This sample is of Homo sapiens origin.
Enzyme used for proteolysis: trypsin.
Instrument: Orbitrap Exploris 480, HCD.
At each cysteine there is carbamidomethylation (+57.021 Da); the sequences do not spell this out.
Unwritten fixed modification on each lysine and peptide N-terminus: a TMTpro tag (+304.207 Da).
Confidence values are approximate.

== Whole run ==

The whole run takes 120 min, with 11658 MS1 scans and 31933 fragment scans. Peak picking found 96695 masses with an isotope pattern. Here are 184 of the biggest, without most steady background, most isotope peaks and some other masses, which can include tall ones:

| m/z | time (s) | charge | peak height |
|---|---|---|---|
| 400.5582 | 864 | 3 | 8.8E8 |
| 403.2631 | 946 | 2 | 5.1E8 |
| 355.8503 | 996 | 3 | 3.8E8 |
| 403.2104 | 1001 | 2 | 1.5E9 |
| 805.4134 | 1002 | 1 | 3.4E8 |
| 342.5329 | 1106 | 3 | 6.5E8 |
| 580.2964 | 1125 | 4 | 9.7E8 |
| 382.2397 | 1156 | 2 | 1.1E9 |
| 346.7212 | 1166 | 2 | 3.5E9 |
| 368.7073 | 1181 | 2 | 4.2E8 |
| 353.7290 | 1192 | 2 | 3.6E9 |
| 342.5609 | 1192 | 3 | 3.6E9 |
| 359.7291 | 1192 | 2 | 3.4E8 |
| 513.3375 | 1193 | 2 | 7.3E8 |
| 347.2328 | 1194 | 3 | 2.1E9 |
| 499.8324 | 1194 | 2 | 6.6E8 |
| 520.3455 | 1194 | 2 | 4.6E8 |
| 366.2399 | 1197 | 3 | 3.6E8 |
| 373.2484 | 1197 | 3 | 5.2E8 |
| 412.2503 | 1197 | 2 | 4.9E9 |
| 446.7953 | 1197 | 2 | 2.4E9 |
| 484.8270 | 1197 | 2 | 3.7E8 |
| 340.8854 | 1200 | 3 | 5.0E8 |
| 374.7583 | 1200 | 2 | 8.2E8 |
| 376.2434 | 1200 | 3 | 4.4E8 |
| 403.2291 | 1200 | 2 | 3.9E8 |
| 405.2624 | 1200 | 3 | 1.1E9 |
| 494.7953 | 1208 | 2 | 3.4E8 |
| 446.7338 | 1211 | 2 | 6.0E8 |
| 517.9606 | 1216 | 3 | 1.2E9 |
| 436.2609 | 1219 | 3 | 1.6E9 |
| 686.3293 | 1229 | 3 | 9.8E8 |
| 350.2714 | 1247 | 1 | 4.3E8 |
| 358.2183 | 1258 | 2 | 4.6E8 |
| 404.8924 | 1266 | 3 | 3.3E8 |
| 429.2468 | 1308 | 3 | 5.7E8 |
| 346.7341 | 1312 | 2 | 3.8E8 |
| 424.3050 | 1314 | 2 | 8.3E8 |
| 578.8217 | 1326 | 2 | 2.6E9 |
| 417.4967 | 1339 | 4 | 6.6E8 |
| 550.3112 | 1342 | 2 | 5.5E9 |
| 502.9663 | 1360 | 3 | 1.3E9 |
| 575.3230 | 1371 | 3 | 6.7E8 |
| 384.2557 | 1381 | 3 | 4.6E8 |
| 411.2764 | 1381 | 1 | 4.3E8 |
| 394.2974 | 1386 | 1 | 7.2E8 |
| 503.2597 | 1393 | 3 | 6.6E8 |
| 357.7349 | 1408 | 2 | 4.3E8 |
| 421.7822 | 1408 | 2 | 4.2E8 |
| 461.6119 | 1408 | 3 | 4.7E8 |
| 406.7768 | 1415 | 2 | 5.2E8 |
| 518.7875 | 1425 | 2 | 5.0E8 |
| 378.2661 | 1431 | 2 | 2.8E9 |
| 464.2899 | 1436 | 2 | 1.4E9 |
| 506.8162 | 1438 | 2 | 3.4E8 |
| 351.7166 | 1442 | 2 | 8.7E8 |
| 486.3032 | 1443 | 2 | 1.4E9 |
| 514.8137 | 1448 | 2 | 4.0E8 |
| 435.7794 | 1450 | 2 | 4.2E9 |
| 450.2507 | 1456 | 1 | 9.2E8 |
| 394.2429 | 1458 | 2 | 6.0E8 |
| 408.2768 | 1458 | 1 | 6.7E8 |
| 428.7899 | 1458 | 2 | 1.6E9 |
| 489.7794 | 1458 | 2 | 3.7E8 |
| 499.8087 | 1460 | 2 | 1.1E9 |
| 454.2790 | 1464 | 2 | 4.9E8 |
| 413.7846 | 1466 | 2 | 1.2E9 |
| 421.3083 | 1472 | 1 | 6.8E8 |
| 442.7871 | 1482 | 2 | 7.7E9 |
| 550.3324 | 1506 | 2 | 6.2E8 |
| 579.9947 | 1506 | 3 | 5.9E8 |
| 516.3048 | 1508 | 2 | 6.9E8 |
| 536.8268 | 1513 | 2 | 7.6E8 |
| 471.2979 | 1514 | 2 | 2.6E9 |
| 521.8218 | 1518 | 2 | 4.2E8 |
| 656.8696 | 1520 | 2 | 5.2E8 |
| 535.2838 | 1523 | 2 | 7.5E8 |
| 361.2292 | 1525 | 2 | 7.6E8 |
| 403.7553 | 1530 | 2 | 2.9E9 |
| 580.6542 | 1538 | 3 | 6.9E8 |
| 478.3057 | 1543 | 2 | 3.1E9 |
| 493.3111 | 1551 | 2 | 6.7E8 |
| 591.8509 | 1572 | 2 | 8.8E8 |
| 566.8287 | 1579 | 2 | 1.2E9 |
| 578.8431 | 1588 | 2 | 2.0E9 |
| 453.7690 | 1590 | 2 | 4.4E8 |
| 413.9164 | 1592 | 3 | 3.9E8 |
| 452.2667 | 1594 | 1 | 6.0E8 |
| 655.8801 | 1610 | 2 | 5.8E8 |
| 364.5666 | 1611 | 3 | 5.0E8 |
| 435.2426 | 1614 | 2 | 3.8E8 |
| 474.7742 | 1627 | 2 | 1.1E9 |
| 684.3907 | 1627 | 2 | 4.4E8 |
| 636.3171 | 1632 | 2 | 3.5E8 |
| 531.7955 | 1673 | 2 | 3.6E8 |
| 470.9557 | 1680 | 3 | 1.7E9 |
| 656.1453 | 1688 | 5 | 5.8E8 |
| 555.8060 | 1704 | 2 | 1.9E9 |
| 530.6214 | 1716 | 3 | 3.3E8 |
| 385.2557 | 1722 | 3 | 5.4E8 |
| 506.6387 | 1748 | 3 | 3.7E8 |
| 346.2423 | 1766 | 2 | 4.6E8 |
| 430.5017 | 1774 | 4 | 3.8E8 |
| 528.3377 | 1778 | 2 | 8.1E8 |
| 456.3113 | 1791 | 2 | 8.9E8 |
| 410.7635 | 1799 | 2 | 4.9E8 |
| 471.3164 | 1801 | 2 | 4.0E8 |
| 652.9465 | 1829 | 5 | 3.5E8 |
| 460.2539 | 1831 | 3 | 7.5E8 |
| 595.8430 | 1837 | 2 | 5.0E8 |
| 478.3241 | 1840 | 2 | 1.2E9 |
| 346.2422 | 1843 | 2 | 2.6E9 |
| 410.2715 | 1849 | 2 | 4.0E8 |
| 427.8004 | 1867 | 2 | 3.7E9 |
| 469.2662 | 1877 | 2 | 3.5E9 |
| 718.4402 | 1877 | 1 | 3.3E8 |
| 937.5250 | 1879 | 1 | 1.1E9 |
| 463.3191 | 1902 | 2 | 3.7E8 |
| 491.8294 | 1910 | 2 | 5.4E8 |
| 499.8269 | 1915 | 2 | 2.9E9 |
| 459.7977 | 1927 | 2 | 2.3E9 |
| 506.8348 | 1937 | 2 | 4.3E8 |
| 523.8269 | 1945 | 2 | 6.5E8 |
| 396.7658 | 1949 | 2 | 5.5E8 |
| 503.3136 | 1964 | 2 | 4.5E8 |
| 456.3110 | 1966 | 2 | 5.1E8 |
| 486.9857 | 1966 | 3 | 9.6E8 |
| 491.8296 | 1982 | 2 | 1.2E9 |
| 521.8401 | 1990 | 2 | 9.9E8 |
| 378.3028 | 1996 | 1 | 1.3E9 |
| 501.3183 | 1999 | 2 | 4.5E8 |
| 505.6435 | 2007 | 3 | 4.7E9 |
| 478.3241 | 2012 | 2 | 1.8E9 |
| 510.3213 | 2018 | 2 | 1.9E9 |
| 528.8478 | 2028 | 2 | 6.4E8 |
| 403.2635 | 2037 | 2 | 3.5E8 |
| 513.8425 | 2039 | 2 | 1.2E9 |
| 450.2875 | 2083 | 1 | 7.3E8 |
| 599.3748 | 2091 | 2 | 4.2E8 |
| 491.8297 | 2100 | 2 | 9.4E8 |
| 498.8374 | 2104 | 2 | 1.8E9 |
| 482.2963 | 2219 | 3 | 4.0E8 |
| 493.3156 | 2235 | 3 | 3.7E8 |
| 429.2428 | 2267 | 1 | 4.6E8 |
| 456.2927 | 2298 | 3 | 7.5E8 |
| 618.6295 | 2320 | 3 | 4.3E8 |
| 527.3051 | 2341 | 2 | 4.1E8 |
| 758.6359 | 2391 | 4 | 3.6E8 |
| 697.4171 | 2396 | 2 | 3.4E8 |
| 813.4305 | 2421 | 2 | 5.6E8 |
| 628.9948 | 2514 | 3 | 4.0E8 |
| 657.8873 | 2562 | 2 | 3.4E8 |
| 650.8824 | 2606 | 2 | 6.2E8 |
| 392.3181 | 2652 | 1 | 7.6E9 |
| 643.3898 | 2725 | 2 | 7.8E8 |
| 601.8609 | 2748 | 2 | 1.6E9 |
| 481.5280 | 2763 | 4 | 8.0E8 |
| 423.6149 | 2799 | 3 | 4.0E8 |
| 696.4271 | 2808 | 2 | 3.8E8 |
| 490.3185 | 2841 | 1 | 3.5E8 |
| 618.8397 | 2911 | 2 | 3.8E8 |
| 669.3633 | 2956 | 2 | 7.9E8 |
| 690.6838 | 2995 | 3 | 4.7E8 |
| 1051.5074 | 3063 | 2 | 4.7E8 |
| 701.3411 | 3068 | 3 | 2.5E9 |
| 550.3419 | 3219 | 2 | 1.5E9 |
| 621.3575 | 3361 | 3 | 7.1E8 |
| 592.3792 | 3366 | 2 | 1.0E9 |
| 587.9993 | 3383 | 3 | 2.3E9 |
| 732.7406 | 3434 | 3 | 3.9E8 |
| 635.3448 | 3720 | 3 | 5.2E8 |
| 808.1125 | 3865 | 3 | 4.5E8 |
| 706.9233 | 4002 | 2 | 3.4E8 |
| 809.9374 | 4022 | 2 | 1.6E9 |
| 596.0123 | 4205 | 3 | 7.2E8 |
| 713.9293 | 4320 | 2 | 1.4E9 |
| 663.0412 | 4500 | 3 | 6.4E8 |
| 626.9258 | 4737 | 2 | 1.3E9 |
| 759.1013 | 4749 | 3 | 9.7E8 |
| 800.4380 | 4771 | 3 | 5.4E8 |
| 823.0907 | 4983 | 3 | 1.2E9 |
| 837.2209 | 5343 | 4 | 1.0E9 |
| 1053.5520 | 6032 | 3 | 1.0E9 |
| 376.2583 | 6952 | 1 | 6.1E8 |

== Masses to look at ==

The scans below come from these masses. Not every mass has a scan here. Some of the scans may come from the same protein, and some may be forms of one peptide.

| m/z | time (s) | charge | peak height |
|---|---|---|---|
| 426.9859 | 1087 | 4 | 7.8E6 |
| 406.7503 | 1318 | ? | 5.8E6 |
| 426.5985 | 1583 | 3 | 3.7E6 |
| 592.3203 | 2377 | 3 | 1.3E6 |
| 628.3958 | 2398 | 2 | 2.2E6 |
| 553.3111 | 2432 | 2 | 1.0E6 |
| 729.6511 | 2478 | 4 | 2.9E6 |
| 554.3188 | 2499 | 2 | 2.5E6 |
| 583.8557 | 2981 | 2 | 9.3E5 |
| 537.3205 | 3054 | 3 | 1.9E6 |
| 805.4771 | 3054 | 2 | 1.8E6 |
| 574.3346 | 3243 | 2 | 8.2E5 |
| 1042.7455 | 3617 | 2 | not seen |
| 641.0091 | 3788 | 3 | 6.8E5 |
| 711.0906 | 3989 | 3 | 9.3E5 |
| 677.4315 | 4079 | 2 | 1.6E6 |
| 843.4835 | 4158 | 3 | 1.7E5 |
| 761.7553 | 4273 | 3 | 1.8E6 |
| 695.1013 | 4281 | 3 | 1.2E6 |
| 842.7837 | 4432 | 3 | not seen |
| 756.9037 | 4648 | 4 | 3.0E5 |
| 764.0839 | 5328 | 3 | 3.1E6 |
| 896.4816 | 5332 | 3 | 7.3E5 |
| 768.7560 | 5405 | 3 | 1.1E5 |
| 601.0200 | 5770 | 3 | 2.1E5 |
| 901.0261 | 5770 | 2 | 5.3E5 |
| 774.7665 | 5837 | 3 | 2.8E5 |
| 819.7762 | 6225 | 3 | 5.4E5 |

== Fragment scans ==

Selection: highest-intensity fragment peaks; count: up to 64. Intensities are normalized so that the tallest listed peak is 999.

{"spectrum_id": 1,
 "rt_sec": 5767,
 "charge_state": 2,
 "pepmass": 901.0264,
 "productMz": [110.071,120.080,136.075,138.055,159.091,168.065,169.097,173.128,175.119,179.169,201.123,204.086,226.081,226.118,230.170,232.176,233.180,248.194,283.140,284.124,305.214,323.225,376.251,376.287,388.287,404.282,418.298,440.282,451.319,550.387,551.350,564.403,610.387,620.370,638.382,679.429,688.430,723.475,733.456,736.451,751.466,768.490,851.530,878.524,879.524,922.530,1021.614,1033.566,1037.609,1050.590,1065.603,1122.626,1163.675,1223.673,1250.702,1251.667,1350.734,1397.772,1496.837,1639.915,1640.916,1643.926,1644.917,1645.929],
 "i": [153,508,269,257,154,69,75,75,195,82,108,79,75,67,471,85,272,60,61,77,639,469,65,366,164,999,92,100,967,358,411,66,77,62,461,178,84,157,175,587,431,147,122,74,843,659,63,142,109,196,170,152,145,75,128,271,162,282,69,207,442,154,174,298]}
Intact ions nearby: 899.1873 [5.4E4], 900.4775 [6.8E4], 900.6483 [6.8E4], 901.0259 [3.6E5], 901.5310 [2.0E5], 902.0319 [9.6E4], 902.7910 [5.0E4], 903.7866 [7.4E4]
Rank 1: VFSLQWGEVK 0.99
Protein: Complement factor I (CFI, P05156)
Peak labels: imm. F 120.080 | imm. W 159.091 | SL-CO internal 173.128 | SL internal 201.123 | cleaved tag 305.214 | a1 376.287 | b1 404.282 | y1 451.319 | y2 550.387 | b2 551.350 | a3 610.387 | b3-H2O 620.370 | b3 638.382 | y3 679.429 | a4 723.475 | b4-H2O 733.456 | y4 736.451 | b4 751.466 | a5 851.530 | b5 879.524 | y5 922.530 | y6-NH3 1033.566 | a6 1037.609 | y6 1050.590 | b6 1065.603 | b7 1122.626 | y7 1163.675 | a8 1223.673 | y8 1250.702 | b8 1251.667 | b9 1350.734 | y9 1397.772

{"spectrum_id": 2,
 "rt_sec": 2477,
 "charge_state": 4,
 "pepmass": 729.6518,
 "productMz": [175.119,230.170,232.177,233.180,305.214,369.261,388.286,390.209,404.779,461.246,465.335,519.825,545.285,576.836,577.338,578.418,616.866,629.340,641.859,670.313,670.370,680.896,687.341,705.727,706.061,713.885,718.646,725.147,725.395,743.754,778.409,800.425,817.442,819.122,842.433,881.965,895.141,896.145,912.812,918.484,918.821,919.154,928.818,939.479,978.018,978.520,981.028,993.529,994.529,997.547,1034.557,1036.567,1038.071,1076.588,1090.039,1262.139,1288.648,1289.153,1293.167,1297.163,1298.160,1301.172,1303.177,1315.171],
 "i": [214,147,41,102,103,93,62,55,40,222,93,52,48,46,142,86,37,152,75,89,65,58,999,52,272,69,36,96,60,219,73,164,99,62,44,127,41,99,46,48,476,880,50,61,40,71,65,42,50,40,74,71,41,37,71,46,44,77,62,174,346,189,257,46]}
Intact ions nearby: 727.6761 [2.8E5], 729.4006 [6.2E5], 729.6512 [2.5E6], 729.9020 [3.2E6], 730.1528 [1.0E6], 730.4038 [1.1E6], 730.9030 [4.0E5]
Rank 1: KATEDEGSEQKIPEATNR 0.99
Protein: Antithrombin-III (SERPINC1, P01008)
Peak labels: y1 175.119 | cleaved tag 305.214 | b1²⁺ 369.261 | y3 390.209 | b2²⁺ 404.779 | y4 461.246 | b4²⁺ 519.825 | b5²⁺ 577.338 | y8²⁺ 616.866 | b6²⁺ 641.859 | y6-NH3 670.313 | b7²⁺ 670.370 | y9²⁺ 680.896 | y6 687.341 | b11³⁺ 706.061 | b8²⁺ 713.885 | precursor-H2O⁴⁺ 725.147 | precursor-NH3⁴⁺ 725.395 | b12³⁺ 743.754 | b9²⁺ 778.409 | y7 800.425 | y12²⁺ 817.442 | b14³⁺ 819.122 | b10²⁺ 842.433 | y13²⁺ 881.965 | y14²⁺ 939.479 | y17²⁺ 1090.039

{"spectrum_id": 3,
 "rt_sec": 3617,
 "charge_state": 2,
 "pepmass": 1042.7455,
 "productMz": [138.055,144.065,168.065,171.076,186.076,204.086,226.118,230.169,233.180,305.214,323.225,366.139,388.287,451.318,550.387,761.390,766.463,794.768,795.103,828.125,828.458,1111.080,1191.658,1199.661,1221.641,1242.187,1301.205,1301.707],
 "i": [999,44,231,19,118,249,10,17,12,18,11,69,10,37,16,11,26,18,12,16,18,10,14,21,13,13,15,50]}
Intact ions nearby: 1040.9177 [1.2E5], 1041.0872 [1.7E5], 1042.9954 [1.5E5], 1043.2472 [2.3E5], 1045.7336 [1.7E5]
Rank 1: unassigned

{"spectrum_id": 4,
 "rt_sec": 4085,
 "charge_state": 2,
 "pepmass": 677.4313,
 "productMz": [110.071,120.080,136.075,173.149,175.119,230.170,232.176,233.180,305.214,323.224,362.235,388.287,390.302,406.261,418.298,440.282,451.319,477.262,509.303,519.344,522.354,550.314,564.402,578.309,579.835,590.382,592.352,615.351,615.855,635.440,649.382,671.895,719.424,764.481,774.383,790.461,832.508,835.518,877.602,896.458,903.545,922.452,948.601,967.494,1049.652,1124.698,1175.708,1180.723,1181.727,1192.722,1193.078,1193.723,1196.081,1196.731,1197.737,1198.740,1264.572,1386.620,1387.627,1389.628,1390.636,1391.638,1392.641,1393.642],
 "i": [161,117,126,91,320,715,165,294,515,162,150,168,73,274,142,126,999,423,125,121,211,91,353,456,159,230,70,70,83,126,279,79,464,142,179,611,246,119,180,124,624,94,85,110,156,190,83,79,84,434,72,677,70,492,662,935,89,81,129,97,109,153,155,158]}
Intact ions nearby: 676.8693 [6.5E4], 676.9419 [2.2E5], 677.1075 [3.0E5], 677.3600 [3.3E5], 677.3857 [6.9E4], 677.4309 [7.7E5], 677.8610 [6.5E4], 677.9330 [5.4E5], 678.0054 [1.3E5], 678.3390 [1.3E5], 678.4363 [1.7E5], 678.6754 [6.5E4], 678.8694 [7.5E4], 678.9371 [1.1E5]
Rank 1: TLAEIAK 0.90
Protein: Non-POU domain-containing octamer-binding protein (NONO, Q15233) (or a close relative)
Peak labels: cleaved tag 305.214 | b1 406.261 | y1 451.319 | b2 519.344 | y2 522.354 | b3 590.382 | y3 635.440 | b4 719.424 | y4 764.481 | b5 832.508 | y5 835.518 | b6 903.545 | y6 948.601

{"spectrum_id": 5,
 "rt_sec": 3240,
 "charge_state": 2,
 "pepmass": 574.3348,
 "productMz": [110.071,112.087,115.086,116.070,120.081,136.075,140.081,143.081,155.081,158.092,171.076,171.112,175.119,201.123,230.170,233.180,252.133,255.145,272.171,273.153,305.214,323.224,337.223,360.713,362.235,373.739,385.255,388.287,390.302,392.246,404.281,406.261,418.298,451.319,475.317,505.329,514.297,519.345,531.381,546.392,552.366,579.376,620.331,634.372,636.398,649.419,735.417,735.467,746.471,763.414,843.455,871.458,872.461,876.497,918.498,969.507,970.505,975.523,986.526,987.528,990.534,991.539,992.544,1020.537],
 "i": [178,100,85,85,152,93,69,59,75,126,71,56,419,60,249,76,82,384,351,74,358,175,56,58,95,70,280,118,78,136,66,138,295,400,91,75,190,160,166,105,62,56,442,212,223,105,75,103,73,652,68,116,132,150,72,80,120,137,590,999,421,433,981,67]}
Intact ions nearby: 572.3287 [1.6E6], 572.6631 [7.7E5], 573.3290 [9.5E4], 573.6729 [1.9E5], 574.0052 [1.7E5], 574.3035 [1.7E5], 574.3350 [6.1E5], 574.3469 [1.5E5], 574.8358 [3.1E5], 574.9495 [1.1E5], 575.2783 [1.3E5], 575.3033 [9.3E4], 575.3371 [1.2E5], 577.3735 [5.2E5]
Rank 1: SLEEIPR 0.99
Protein: Sterol 26-hydroxylase, mitochondrial (CYP27A1, Q02318)
Peak labels: imm. R-NH3 112.087 | y1-NH3 158.092 | y1 175.119 | y2-NH3 255.145 | y2 272.171 | cleaved tag 305.214 | y3 385.255 | b1 392.246 | b2 505.329 | y4 514.297 | b3 634.372 | a4 735.417 | b4 763.414 | b5 876.497

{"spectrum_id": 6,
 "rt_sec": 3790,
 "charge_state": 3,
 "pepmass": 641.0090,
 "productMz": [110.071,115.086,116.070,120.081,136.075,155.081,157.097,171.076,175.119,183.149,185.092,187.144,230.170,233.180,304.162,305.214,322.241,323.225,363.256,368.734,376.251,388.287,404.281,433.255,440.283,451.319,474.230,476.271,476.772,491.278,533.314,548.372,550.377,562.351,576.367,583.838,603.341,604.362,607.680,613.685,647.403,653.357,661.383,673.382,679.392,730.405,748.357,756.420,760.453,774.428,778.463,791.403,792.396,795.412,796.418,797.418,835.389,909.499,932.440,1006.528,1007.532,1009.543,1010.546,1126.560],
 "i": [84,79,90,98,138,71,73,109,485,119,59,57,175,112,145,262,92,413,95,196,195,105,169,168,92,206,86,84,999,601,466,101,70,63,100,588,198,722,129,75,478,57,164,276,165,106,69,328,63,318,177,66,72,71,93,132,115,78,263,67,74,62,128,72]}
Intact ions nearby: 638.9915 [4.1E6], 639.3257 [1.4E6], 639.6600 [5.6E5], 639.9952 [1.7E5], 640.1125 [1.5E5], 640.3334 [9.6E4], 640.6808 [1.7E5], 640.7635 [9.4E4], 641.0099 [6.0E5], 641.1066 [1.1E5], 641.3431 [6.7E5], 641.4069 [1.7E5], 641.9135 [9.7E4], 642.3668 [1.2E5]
Rank 1: VTSSVPLPSGSTSSPGR picked at isotope +1 0.80
Protein: Sorting nexin-17 (SNX17, Q15036), if the peptide is right
Peak labels: y1 175.119 | cleaved tag 305.214 | b1 404.281 | b4-H2O 661.383 | b4 679.392 | y8 748.357 | b5-H2O 760.453 | b5 778.463 | y9 835.389 | y10 932.440

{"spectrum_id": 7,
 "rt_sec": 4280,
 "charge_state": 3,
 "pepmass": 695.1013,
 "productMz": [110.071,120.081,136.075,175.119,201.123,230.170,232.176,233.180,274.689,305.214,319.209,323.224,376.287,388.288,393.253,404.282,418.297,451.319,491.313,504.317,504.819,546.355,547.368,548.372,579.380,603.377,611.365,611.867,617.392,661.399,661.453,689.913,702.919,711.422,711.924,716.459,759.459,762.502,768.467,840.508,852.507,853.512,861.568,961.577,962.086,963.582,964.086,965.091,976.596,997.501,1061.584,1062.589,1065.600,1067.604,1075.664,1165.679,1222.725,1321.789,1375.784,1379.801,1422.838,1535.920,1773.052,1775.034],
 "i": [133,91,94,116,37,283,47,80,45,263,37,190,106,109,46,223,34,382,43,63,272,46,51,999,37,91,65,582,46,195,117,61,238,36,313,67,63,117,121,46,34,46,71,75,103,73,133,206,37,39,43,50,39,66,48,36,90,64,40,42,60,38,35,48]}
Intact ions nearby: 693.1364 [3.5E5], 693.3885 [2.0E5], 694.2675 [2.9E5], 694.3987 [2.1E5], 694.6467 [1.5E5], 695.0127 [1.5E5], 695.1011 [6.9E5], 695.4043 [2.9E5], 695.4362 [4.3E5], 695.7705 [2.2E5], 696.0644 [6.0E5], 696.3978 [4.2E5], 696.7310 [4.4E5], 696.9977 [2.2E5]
Rank 1: VKGDVDVTLPK 0.99
Protein: Neuroblast differentiation-associated protein AHNAK (AHNAK, Q09666)
Peak labels: VT internal 201.123 | y2²⁺ 274.689 | cleaved tag 305.214 | a1 376.287 | b1 404.282 | y1 451.319 | b4²⁺ 504.819 | y2 548.372 | b6²⁺ 611.867 | b7²⁺ 661.399 | y3 661.453 | b8-H2O²⁺ 702.919 | b8²⁺ 711.924 | b9-H2O²⁺ 759.459 | y4 762.502 | b9²⁺ 768.467 | y10²⁺ 840.508 | y5 861.568 | y6 976.596 | y7 1075.664 | b6 1222.725 | b7 1321.789 | b8 1422.838 | b9 1535.920

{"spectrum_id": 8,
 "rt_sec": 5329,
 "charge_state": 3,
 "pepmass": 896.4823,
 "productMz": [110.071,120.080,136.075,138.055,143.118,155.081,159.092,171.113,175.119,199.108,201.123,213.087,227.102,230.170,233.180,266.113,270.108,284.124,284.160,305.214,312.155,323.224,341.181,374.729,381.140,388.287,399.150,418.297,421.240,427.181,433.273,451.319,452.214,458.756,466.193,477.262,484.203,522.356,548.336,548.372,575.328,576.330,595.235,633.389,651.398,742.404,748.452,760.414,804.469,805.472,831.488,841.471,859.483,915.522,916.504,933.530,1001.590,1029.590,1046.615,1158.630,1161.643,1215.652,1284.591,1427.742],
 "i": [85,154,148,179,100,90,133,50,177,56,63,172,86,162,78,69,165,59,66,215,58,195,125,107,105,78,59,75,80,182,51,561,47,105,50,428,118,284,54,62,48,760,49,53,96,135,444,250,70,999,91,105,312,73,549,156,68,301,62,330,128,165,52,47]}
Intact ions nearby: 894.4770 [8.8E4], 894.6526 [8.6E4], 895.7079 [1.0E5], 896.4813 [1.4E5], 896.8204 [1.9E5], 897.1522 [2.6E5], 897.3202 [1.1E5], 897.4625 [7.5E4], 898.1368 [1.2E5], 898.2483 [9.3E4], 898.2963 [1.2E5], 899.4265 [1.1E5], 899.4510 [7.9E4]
Rank 1: GDVPSVGLEGPDVDLQGPEAK 0.99
Protein: Neuroblast differentiation-associated protein AHNAK (AHNAK, Q09666)
Peak labels: GL-CO internal 143.118 | GP internal 155.081 | GL internal 171.113 | PE-CO internal 199.108 | PD internal 213.087 | PE internal 227.102 | EGP-H2O internal 266.113 | GPD internal 270.108 | EGP internal 284.124 | VPS internal 284.160 | cleaved tag 305.214 | DVP internal 312.155 | PSVG internal 341.181 | y4²⁺ 374.729 | EGPD internal 399.150 | PDVD internal 427.181 | y1 451.319 | y6-NH3²⁺ 458.756 | b2 477.262 | y2 522.356 | a3 548.336 | b3 576.330 | y3-H2O 633.389 | y3 651.398 | b5-H2O 742.404 | y4 748.452 | b5 760.414 | y5 805.472 | a6 831.488 | b6-H2O 841.471 | b6 859.483 | y6-H2O 915.522 | b7 916.504 | y6 933.530 | a8 1001.590 | b8 1029.590 | y7 1046.615 | b9 1158.630 | y8 1161.643 | b10 1215.652 | b12 1427.742

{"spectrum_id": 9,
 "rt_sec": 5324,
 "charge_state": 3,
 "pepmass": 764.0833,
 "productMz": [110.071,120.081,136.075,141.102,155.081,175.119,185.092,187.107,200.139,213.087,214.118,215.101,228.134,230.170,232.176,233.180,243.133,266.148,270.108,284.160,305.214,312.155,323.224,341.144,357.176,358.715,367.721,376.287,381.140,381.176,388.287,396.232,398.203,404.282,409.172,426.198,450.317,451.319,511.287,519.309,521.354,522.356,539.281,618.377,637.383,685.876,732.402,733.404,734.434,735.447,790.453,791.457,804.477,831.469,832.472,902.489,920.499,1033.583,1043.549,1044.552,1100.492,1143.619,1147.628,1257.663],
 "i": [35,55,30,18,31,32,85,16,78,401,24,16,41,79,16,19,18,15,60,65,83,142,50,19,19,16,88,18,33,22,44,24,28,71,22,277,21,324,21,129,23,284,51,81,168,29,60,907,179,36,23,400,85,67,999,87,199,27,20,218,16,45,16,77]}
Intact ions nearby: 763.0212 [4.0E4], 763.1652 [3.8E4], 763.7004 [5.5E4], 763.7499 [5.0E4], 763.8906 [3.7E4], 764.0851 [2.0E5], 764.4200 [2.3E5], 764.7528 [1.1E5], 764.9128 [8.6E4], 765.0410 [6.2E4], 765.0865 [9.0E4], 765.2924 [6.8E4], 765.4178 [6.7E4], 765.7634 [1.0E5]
Rank 1: VDVDVPDVNIEGPDAK 0.99
Protein: Neuroblast differentiation-associated protein AHNAK (AHNAK, Q09666)
Peak labels: GP internal 155.081 | PD-CO internal 185.092 | DV-CO internal 187.107 | NI-CO internal 200.139 | PD internal 213.087 | VN internal 214.118 | DV internal 215.101 | NI internal 228.134 | IE internal 243.133 | GPD internal 270.108 | cleaved tag 305.214 | DVP internal 312.155 | GPDA internal 341.144 | NIE internal 357.176 | y4-H2O²⁺ 358.715 | y4²⁺ 367.721 | a1 376.287 | y5²⁺ 396.232 | b1 404.282 | PDVN internal 426.198 | y1 451.319 | b2 519.309 | y2 522.356 | PDVNI internal 539.281 | b3 618.377 | y3 637.383 | b4 733.404 | y4 734.434 | y5 791.457 | a5 804.477 | b5 832.472 | y6-H2O 902.489 | y6 920.499 | y7 1033.583 | b7 1044.552 | b8 1143.619 | y8 1147.628 | b9 1257.663

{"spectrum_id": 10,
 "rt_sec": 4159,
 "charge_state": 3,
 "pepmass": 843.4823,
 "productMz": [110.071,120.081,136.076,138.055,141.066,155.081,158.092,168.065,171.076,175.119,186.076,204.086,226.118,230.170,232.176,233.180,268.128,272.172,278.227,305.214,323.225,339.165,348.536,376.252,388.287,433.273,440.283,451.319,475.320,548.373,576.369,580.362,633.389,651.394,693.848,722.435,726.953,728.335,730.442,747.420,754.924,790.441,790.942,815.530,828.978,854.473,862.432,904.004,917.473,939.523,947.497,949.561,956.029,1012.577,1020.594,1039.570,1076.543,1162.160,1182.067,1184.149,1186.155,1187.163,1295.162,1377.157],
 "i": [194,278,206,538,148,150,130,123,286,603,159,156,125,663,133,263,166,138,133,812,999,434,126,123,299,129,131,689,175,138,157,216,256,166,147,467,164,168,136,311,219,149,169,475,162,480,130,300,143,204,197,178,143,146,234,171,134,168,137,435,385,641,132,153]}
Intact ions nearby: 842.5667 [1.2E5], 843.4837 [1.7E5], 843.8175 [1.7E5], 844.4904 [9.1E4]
Rank 1: EALEEAEKAQVAAEK 0.98
Protein: Laminin subunit beta-1 (LAMB1, P07942)
Peak labels: cleaved tag 305.214 | y1 451.319 | y2 580.362 | y3-H2O 633.389 | y3 651.394 | y4 722.435 | y8²⁺ 726.953 | b4 747.420 | b8²⁺ 754.924 | b9²⁺ 790.441 | b9²⁺ isotope 790.942 | b10²⁺ 854.473 | b11²⁺ 904.004 | b12²⁺ 939.523 | b6 947.497 | y6 949.561 | y12²⁺ 956.029 | y13²⁺ 1012.577 | y7 1020.594 | b14²⁺ 1039.570 | b7 1076.543

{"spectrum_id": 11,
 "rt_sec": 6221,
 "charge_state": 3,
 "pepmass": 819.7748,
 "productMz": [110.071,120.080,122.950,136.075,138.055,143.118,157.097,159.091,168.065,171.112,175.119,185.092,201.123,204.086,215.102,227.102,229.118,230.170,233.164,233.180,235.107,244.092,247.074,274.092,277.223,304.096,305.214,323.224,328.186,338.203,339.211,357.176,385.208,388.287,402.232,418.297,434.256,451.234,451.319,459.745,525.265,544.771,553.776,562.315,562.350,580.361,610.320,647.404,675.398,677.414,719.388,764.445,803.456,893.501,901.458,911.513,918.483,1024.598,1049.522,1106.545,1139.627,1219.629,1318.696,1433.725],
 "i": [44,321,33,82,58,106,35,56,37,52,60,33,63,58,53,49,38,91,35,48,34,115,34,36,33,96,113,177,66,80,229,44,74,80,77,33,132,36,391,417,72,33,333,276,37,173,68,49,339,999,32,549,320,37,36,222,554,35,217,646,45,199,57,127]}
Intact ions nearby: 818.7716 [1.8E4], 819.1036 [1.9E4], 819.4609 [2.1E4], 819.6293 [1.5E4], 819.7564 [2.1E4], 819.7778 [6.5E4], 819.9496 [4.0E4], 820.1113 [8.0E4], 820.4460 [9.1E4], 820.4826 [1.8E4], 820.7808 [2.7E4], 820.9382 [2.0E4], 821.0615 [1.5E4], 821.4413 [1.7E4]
Rank 1: EQLQDMGLVDLFSPEK 0.99
Protein: Antithrombin-III (SERPINC1, P01008)
Peak labels: imm. F 120.080 | GL-CO internal 143.118 | SP-CO internal 157.097 | GL internal 171.112 | SP internal 185.092 | DL-CO internal 201.123 | VD internal 215.102 | PE internal 227.102 | DL internal 229.118 | FS internal 235.107 | QD internal 244.092 | DM internal 247.074 | DMG internal 304.096 | cleaved tag 305.214 | LVD internal 328.186 | y3²⁺ 339.211 | LQD internal 357.176 | GLVD internal 385.208 | b1 434.256 | y1 451.319 | b2 562.315 | y2-H2O 562.350 | y2 580.361 | a3 647.404 | b3 675.398 | y3 677.414 | y4 764.445 | b4 803.456 | y5-H2O 893.501 | b5-NH3 901.458 | y5 911.513 | b5 918.483 | y6 1024.598 | b6 1049.522 | b7 1106.545 | y7 1139.627 | b8 1219.629 | b9 1318.696 | b10 1433.725

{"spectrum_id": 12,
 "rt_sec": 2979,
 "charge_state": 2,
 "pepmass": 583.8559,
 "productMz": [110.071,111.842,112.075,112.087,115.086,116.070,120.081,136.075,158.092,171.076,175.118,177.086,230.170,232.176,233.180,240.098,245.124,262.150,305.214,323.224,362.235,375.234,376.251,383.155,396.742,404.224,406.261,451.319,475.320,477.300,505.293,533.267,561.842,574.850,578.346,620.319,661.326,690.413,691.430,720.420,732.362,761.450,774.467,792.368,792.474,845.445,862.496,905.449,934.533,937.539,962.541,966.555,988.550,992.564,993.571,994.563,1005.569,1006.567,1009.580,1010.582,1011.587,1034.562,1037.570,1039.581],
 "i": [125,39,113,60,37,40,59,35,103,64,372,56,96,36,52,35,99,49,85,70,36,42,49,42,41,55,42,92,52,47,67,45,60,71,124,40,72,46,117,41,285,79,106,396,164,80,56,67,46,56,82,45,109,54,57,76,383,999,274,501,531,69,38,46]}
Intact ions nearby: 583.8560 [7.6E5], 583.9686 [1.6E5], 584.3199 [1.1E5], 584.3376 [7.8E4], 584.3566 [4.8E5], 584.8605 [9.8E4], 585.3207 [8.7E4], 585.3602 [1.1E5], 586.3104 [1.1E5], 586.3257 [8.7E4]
Rank 1: TATLTISR 0.99
Protein: Immunoglobulin lambda variable 3-9 (IGLV3-9, A0A075B6K5) (or a close relative)
Peak labels: imm. R-NH3 112.087 | y1-NH3 158.092 | y1 175.118 | y2-NH3 245.124 | y2 262.150 | cleaved tag 305.214 | y3 375.234 | b1 406.261 | b2 477.300 | precursor-H2O²⁺ 574.850 | b3 578.346 | y6 690.413 | b4 691.430 | y7 761.450 | b5-H2O 774.467 | b5 792.474

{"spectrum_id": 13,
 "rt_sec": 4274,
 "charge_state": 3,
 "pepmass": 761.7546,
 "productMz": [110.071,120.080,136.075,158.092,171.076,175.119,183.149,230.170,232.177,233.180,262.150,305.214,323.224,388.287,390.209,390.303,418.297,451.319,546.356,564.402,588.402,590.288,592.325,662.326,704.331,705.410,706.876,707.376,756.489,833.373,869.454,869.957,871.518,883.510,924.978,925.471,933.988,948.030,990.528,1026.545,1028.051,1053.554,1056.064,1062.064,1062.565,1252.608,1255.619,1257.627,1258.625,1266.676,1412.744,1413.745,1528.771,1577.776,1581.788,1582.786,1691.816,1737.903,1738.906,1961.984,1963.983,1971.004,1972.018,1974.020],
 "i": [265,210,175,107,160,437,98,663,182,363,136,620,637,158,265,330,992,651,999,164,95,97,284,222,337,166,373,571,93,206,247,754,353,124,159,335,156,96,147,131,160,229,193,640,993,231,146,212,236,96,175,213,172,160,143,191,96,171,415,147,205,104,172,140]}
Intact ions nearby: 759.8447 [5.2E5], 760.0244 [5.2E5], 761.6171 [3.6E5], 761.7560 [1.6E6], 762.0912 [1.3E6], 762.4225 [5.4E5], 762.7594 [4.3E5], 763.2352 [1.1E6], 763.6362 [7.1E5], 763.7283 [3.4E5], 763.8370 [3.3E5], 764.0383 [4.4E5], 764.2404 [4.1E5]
Rank 1: LQPLDFKENAEQSR 0.99
Protein: Antithrombin-III (SERPINC1, P01008)
Peak labels: imm. F 120.080 | y1-NH3 158.092 | y1 175.119 | y2 262.150 | cleaved tag 305.214 | y3 390.209 | a1 390.303 | b1 418.297 | b2 546.356 | y5 590.288 | y6 704.331 | y9²⁺ 706.876 | y9²⁺ isotope 707.376 | b4 756.489 | y7 833.373 | y12²⁺ 869.454 | b5 871.518 | y13-NH3²⁺ 924.978 | y13-NH3²⁺ isotope 925.471 | y9 1412.744 | y9 isotope 1413.745 | y12 1737.903

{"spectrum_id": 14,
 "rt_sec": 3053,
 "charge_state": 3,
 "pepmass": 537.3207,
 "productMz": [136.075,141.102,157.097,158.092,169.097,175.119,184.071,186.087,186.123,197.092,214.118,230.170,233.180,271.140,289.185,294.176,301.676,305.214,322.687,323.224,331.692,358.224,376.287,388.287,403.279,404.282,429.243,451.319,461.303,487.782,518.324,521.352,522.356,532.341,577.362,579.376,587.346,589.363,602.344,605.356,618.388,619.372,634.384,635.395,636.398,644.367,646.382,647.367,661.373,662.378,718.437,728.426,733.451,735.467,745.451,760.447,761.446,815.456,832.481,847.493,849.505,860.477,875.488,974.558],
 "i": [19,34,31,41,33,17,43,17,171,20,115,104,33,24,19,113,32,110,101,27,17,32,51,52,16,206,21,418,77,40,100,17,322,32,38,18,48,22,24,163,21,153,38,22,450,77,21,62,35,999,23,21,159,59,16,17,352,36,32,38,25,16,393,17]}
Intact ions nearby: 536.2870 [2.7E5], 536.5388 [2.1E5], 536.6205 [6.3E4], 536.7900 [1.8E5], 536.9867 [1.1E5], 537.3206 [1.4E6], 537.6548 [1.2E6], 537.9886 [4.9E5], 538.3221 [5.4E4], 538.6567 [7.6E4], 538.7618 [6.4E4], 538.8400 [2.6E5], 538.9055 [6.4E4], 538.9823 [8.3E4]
Rank 1: VGGSGVNVNAK 0.99
Protein: Neuroblast differentiation-associated protein AHNAK (AHNAK, Q09666)
Peak labels: GV internal 157.097 | NA-CO internal 158.092 | NA internal 186.087 | VN-CO internal 186.123 | VN internal 214.118 | GVN internal 271.140 | cleaved tag 305.214 | a1 376.287 | b1 404.282 | y1 451.319 | b2 461.303 | b3 518.324 | y2 522.356 | a4 577.362 | b4-H2O 587.346 | b4 605.356 | y3-H2O 618.388 | y3-NH3 619.372 | a5 634.384 | y3 636.398 | b5-H2O 644.367 | b5 662.378 | y4-NH3 718.437 | a6 733.451 | y4 735.467 | b6 761.446 | y5-NH3 832.481 | a7 847.493 | y5 849.505 | b7 875.488 | b8 974.558

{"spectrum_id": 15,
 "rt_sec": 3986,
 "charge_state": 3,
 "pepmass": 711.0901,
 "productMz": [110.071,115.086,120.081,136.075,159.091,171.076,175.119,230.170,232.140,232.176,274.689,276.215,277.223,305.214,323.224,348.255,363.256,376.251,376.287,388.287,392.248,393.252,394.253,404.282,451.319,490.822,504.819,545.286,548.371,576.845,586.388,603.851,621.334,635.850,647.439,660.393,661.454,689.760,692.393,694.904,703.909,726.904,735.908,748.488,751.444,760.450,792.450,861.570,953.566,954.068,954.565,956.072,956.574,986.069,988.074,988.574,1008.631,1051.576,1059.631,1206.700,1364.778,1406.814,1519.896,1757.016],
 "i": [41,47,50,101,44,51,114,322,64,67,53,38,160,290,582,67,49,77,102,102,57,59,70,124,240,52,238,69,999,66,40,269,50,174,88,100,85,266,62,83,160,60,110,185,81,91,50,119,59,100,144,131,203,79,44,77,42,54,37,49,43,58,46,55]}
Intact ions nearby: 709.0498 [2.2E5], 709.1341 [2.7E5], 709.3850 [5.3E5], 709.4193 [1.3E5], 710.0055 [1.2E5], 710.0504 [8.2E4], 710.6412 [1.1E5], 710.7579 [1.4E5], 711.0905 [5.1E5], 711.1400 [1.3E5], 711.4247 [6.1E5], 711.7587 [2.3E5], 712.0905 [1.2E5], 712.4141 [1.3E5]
Rank 1: VKGDM[Oxidation]DISLPK 0.99
Protein: Neuroblast differentiation-associated protein AHNAK (AHNAK, Q09666)
Peak labels: y2²⁺ 274.689 | cleaved tag 305.214 | a1 376.287 | b1 404.282 | y1 451.319 | b4²⁺ 504.819 | y2 548.371 | b6²⁺ 635.850 | y3 661.454 | precursor-CH4SO³⁺ 689.760 | b7²⁺ 692.393 | b8-H2O²⁺ 726.904 | b8²⁺ 735.908 | y4 748.488 | b9²⁺ 792.450 | y5 861.570 | b4 1008.631 | y7-CH4SO 1059.631 | b6-CH4SO 1206.700 | b8-CH4SO 1406.814 | b9-CH4SO 1519.896

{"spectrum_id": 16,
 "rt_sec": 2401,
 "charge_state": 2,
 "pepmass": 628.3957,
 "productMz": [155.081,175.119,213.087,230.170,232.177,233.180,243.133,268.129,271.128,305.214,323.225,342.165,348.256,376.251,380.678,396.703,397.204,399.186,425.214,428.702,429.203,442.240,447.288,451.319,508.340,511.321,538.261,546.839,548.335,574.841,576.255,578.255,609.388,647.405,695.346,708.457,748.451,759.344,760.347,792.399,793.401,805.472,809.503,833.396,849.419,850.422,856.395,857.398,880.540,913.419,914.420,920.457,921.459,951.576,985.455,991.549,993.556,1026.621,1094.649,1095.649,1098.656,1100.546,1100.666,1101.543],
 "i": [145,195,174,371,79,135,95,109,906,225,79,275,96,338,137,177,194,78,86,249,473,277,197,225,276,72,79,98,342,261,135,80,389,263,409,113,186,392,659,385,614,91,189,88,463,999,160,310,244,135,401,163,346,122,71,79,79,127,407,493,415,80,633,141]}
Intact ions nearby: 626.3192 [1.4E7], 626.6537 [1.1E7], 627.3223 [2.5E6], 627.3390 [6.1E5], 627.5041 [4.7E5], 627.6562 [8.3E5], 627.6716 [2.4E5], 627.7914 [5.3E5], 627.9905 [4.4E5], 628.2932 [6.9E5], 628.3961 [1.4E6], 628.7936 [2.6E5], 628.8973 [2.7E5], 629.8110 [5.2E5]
Rank 1: AATVTGK 0.99
Protein: Transferrin receptor protein 1 (TFRC, P02786)
Peak labels: cleaved tag 305.214 | a1 348.256 | b1 376.251 | b2 447.288 | y1 451.319 | y2 508.340 | b3 548.335 | y3 609.388 | b4 647.405 | y4 708.457 | b5 748.451 | b6 805.472 | y5 809.503 | y6 880.540

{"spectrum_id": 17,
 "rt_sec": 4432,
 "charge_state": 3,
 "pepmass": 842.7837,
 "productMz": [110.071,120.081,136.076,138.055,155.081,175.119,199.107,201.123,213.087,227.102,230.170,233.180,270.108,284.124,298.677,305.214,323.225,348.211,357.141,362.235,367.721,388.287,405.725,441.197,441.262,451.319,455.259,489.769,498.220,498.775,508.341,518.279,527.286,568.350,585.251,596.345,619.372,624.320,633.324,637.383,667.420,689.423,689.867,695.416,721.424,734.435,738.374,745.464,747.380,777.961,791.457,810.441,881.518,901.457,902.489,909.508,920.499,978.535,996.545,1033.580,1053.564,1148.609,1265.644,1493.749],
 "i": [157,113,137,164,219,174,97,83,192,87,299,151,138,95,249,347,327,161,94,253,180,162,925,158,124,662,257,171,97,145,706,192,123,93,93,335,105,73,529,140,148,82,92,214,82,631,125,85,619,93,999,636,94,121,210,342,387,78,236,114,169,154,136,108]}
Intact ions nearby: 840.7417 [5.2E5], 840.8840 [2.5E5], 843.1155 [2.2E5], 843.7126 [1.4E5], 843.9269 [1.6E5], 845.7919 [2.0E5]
Rank 1: GPHVDVSGPDIDIEGPEGK 0.99
Protein: Neuroblast differentiation-associated protein AHNAK (AHNAK, Q09666)
Peak labels: imm. H 110.071 | GP internal 155.081 | PE-CO internal 199.107 | PD internal 213.087 | PE internal 227.102 | GPD internal 270.108 | EGP internal 284.124 | b3²⁺ 298.677 | cleaved tag 305.214 | b4²⁺ 348.211 | SGPD internal 357.141 | b1 362.235 | y4²⁺ 367.721 | b5²⁺ 405.725 | PDID internal 441.197 | y1 451.319 | b6²⁺ 455.259 | b7-H2O²⁺ 489.769 | b7²⁺ 498.775 | y2 508.341 | b8-H2O²⁺ 518.279 | b8²⁺ 527.286 | a3 568.350 | b3 596.345 | y3-H2O 619.372 | b10-H2O²⁺ 624.320 | b10²⁺ 633.324 | y3 637.383 | a4 667.420 | b11²⁺ 689.867 | b4 695.416 | y4 734.435 | b12-H2O²⁺ 738.374 | b12²⁺ 747.380 | y5 791.457 | b5 810.441 | a6 881.518 | y6-H2O 902.489 | b6 909.508 | y6 920.499 | b7-H2O 978.535 | b7 996.545 | y7 1033.580 | b8 1053.564 | y8 1148.609 | b10 1265.644 | b12 1493.749

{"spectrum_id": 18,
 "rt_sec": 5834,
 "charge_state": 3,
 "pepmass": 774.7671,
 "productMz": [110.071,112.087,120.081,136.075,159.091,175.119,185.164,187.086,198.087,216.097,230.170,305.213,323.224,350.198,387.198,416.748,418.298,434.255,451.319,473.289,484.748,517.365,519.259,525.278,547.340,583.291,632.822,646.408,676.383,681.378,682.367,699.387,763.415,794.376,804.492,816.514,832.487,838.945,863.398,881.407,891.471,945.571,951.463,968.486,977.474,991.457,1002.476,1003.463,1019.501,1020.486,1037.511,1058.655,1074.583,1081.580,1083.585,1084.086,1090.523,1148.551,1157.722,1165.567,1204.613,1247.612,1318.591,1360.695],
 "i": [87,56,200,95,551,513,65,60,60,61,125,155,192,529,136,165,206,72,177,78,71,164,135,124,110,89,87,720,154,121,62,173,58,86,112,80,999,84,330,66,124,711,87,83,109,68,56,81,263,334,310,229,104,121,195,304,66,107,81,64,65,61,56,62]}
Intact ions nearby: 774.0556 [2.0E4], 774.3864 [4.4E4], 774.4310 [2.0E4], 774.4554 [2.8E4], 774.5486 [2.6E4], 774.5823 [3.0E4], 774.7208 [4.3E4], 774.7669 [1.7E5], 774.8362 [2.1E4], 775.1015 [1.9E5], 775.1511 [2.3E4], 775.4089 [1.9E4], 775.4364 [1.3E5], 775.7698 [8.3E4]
Rank 1: ELVGREMGVDVHFPK picked at isotope +1 0.25
Protein: Neuroblast differentiation-associated protein AHNAK (AHNAK, Q09666), if the peptide is right
Peak labels: imm. H 110.071 | imm. R-NH3 112.087 | imm. F 120.081 | cleaved tag 305.213 | y4²⁺ 416.748 | b1 434.255 | y1 451.319 | b2 547.340 | b3 646.408

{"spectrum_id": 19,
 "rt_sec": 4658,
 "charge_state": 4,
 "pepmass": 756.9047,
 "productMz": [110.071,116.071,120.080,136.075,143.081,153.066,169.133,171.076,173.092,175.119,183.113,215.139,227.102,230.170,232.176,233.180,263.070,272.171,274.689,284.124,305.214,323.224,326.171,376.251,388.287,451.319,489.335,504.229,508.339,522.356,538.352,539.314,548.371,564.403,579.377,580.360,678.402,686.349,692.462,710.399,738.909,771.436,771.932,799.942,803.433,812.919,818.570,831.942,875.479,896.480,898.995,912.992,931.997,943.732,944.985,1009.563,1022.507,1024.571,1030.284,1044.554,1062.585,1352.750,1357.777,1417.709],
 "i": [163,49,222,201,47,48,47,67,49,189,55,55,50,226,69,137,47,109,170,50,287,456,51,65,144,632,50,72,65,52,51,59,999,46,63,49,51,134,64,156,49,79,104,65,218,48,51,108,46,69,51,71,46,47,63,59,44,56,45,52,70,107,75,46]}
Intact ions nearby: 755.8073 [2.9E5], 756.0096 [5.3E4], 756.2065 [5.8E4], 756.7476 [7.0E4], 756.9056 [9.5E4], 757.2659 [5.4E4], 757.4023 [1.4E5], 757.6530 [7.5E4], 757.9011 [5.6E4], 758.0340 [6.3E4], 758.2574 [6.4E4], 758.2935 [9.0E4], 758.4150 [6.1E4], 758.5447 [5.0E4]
Rank 1: FSM[Oxidation]PGFKGEGPEVDM[Oxidation]NLPK 0.99
Protein: Neuroblast differentiation-associated protein AHNAK (AHNAK, Q09666)
Peak labels: imm. F 120.080 | y2²⁺ 274.689 | EGP internal 284.124 | cleaved tag 305.214 | PEV internal 326.171 | y1 451.319 | b2 539.314 | y2 548.371 | b3 686.349 | b7²⁺ 710.399 | b8²⁺ 738.909 | b9²⁺ 803.433 | b10²⁺ 831.942 | b12²⁺ 944.985

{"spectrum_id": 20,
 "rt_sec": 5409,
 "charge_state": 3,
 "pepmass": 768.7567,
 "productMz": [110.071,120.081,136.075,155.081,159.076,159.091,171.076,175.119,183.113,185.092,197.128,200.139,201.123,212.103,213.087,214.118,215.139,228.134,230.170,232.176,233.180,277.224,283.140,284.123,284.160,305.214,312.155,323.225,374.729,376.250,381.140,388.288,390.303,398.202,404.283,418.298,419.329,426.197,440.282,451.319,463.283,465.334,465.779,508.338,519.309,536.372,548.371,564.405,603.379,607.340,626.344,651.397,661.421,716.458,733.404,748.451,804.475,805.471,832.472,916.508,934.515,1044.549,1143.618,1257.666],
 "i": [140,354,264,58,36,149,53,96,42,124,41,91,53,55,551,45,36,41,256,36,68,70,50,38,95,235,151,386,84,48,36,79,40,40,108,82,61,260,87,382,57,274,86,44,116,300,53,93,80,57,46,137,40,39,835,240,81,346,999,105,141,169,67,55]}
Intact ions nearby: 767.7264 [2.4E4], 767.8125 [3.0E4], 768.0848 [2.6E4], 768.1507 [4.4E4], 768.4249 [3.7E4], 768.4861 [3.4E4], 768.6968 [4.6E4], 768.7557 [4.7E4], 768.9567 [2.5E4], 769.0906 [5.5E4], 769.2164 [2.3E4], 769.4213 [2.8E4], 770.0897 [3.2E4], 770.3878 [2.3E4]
Rank 1: unknown

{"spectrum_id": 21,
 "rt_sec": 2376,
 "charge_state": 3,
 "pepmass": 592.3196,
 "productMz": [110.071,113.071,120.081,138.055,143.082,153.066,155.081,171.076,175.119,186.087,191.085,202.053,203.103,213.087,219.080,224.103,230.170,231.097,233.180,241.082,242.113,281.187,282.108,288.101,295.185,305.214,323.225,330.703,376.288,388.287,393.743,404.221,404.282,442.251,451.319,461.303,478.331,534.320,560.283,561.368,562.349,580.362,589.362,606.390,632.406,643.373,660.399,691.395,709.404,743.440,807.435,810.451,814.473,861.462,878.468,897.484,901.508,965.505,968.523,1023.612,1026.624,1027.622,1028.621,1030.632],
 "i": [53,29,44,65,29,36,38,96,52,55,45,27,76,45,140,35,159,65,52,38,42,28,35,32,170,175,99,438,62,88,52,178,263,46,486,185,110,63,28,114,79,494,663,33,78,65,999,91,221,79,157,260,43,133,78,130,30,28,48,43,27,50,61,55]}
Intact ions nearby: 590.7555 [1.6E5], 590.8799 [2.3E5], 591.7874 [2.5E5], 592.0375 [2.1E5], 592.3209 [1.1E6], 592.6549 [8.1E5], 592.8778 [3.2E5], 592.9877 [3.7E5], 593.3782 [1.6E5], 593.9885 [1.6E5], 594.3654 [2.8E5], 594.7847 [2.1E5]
Rank 1: VGQAM[Oxidation]ASTEEK 0.99
Protein: Dolichyl-diphosphooligosaccharide--protein glycosyltransferase subunit STT3A (STT3A, P46977)
Peak labels: GQ internal 186.087 | AM[Oxidation]-CO internal 191.085 | TE-CO internal 203.103 | TE-H2O internal 213.087 | AM[Oxidation] internal 219.080 | TE internal 231.097 | cleaved tag 305.214 | a1 376.288 | b1 404.282 | y1 451.319 | b2 461.303 | a3 561.368 | y2-H2O 562.349 | y2 580.362 | b3 589.362 | a4 632.406 | b4-NH3 643.373 | b4 660.399 | y3-H2O 691.395 | y3 709.404 | b5-CH4SO 743.440 | b5 807.435 | y4 810.451 | b6-CH4SO 814.473 | b6 878.468 | y5 897.484 | b7-CH4SO 901.508 | b7 965.505 | y6 968.523

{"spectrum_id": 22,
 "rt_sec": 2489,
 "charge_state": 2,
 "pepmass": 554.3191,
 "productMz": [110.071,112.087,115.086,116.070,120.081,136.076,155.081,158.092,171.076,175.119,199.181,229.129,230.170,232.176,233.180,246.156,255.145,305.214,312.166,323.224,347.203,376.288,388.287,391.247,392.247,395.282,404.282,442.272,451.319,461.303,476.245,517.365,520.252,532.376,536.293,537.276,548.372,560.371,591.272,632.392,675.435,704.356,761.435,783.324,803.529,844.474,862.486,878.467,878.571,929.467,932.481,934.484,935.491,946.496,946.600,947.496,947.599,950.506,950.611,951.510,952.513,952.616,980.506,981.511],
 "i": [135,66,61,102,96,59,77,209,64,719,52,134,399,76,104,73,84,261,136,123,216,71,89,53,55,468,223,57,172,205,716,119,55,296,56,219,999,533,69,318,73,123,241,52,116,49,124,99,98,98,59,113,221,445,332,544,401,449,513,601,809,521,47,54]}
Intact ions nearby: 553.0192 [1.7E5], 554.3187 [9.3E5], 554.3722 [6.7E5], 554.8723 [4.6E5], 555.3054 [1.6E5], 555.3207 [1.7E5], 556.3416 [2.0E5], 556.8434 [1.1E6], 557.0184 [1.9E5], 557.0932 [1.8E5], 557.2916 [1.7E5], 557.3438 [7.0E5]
Rank 1: VLDETAR 0.99
Protein: Lamin-B2 (LMNB2, Q03252)
Peak labels: imm. R-NH3 112.087 | y1-NH3 158.092 | y1 175.119 | y2-NH3 229.129 | y2 246.156 | cleaved tag 305.214 | y3 347.203 | a1 376.288 | b1 404.282 | y4 476.245 | b2 517.365 | y5 591.272 | b3 632.392 | y6 704.356 | b4 761.435 | b5-H2O 844.474 | b5 862.486

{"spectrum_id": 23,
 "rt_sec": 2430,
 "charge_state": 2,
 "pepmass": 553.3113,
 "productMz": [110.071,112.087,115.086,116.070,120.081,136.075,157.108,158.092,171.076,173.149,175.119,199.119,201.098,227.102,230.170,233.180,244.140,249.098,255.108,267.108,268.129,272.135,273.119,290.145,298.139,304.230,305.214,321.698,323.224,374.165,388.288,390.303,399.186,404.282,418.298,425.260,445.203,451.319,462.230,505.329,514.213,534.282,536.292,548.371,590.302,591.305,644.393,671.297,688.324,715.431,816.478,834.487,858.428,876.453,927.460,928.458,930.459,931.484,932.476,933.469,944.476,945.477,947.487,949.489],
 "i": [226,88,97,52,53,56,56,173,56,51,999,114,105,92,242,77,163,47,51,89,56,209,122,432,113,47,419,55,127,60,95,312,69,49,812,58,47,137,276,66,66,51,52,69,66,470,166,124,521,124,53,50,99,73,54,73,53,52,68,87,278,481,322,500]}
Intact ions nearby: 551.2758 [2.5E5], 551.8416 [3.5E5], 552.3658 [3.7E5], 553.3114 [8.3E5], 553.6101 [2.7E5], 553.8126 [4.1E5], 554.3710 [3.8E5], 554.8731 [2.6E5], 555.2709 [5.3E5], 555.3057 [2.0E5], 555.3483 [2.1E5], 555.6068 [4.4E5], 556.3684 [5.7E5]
Rank 1: IPEATN[Deamidated]R 0.98
Protein: Antithrombin-III (SERPINC1, P01008)
Peak labels: imm. R-NH3 112.087 | y1-H2O 157.108 | y1-NH3 158.092 | y1 175.119 | PE internal 227.102 | y2-H2O 272.135 | y2-NH3 273.119 | y2 290.145 | PEA internal 298.139 | cleaved tag 305.214 | y3-NH3 374.165 | a1 390.303 | PEAT internal 399.186 | b1 418.298 | y4-NH3 445.203 | y4 462.230 | PEATN[Deamidated] internal 514.213 | b3 644.393 | y6-NH3 671.297 | y6 688.324 | b4 715.431 | b5 816.478

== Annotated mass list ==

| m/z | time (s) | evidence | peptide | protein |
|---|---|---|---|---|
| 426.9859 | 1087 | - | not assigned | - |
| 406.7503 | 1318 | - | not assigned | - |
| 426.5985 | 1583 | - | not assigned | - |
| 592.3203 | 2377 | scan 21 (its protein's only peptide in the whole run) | VGQAM[Oxidation]ASTEEK | STT3A (rests on one peptide) |
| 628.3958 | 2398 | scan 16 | AATVTGK | TFRC |
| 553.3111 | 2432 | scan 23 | IPEATN[Deamidated]R | SERPINC1 |
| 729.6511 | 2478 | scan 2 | KATEDEGSEQKIPEATNR | SERPINC1 |
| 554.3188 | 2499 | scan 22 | VLDETAR | LMNB2 |
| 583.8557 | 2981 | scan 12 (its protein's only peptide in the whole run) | TATLTISR | IGLV3-9 (or a close relative) (rests on one peptide) |
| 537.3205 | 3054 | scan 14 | VGGSGVNVNAK | AHNAK |
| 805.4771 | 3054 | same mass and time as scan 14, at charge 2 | VGGSGVNVNAK | AHNAK |
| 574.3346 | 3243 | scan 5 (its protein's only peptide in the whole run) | SLEEIPR | CYP27A1 (rests on one peptide) |
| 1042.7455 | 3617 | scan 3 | not assigned | - |
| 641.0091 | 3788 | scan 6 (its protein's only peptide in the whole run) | VTSSVPLPSGSTSSPGR picked at isotope +1 (uncertain) | SNX17, if the peptide is right (rests on one peptide) |
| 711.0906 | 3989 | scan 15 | VKGDM[Oxidation]DISLPK | AHNAK |
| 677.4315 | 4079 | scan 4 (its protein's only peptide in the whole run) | TLAEIAK | NONO (or a close relative) (rests on one peptide) |
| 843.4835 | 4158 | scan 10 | EALEEAEKAQVAAEK | LAMB1 |
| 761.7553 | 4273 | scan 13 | LQPLDFKENAEQSR | SERPINC1 |
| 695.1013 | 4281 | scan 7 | VKGDVDVTLPK | AHNAK |
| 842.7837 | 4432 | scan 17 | GPHVDVSGPDIDIEGPEGK | AHNAK |
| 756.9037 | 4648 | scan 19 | FSM[Oxidation]PGFKGEGPEVDM[Oxidation]NLPK | AHNAK |
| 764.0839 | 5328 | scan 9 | VDVDVPDVNIEGPDAK | AHNAK |
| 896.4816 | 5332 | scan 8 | GDVPSVGLEGPDVDLQGPEAK | AHNAK |
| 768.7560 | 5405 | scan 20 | not assigned | - |
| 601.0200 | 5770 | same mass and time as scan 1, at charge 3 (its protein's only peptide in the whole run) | VFSLQWGEVK | CFI (rests on one peptide) |
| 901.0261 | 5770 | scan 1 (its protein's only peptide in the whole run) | VFSLQWGEVK | CFI (rests on one peptide) |
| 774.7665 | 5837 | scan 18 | ELVGREMGVDVHFPK picked at isotope +1 (only a guess) | AHNAK, if the peptide is right |
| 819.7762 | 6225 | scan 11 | EQLQDMGLVDLFSPEK | SERPINC1 |

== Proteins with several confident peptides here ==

- Scans 2, 11, 13 and 23: 4 peptides of Antithrombin-III (SERPINC1, P01008). These scans cover residues 61-78, 202-215 and 365-380 of its 464 residues.
- Scans 7, 8, 9, 14, 15, 17 and 19: 7 peptides of Neuroblast differentiation-associated protein AHNAK (AHNAK, Q09666). These scans cover residues 253-263, 1518-1536, 2417-2435, 3186-3201, 4607-4617, 4735-4745 and 5210-5230 of its 5890 residues. Scan 18 may belong here too.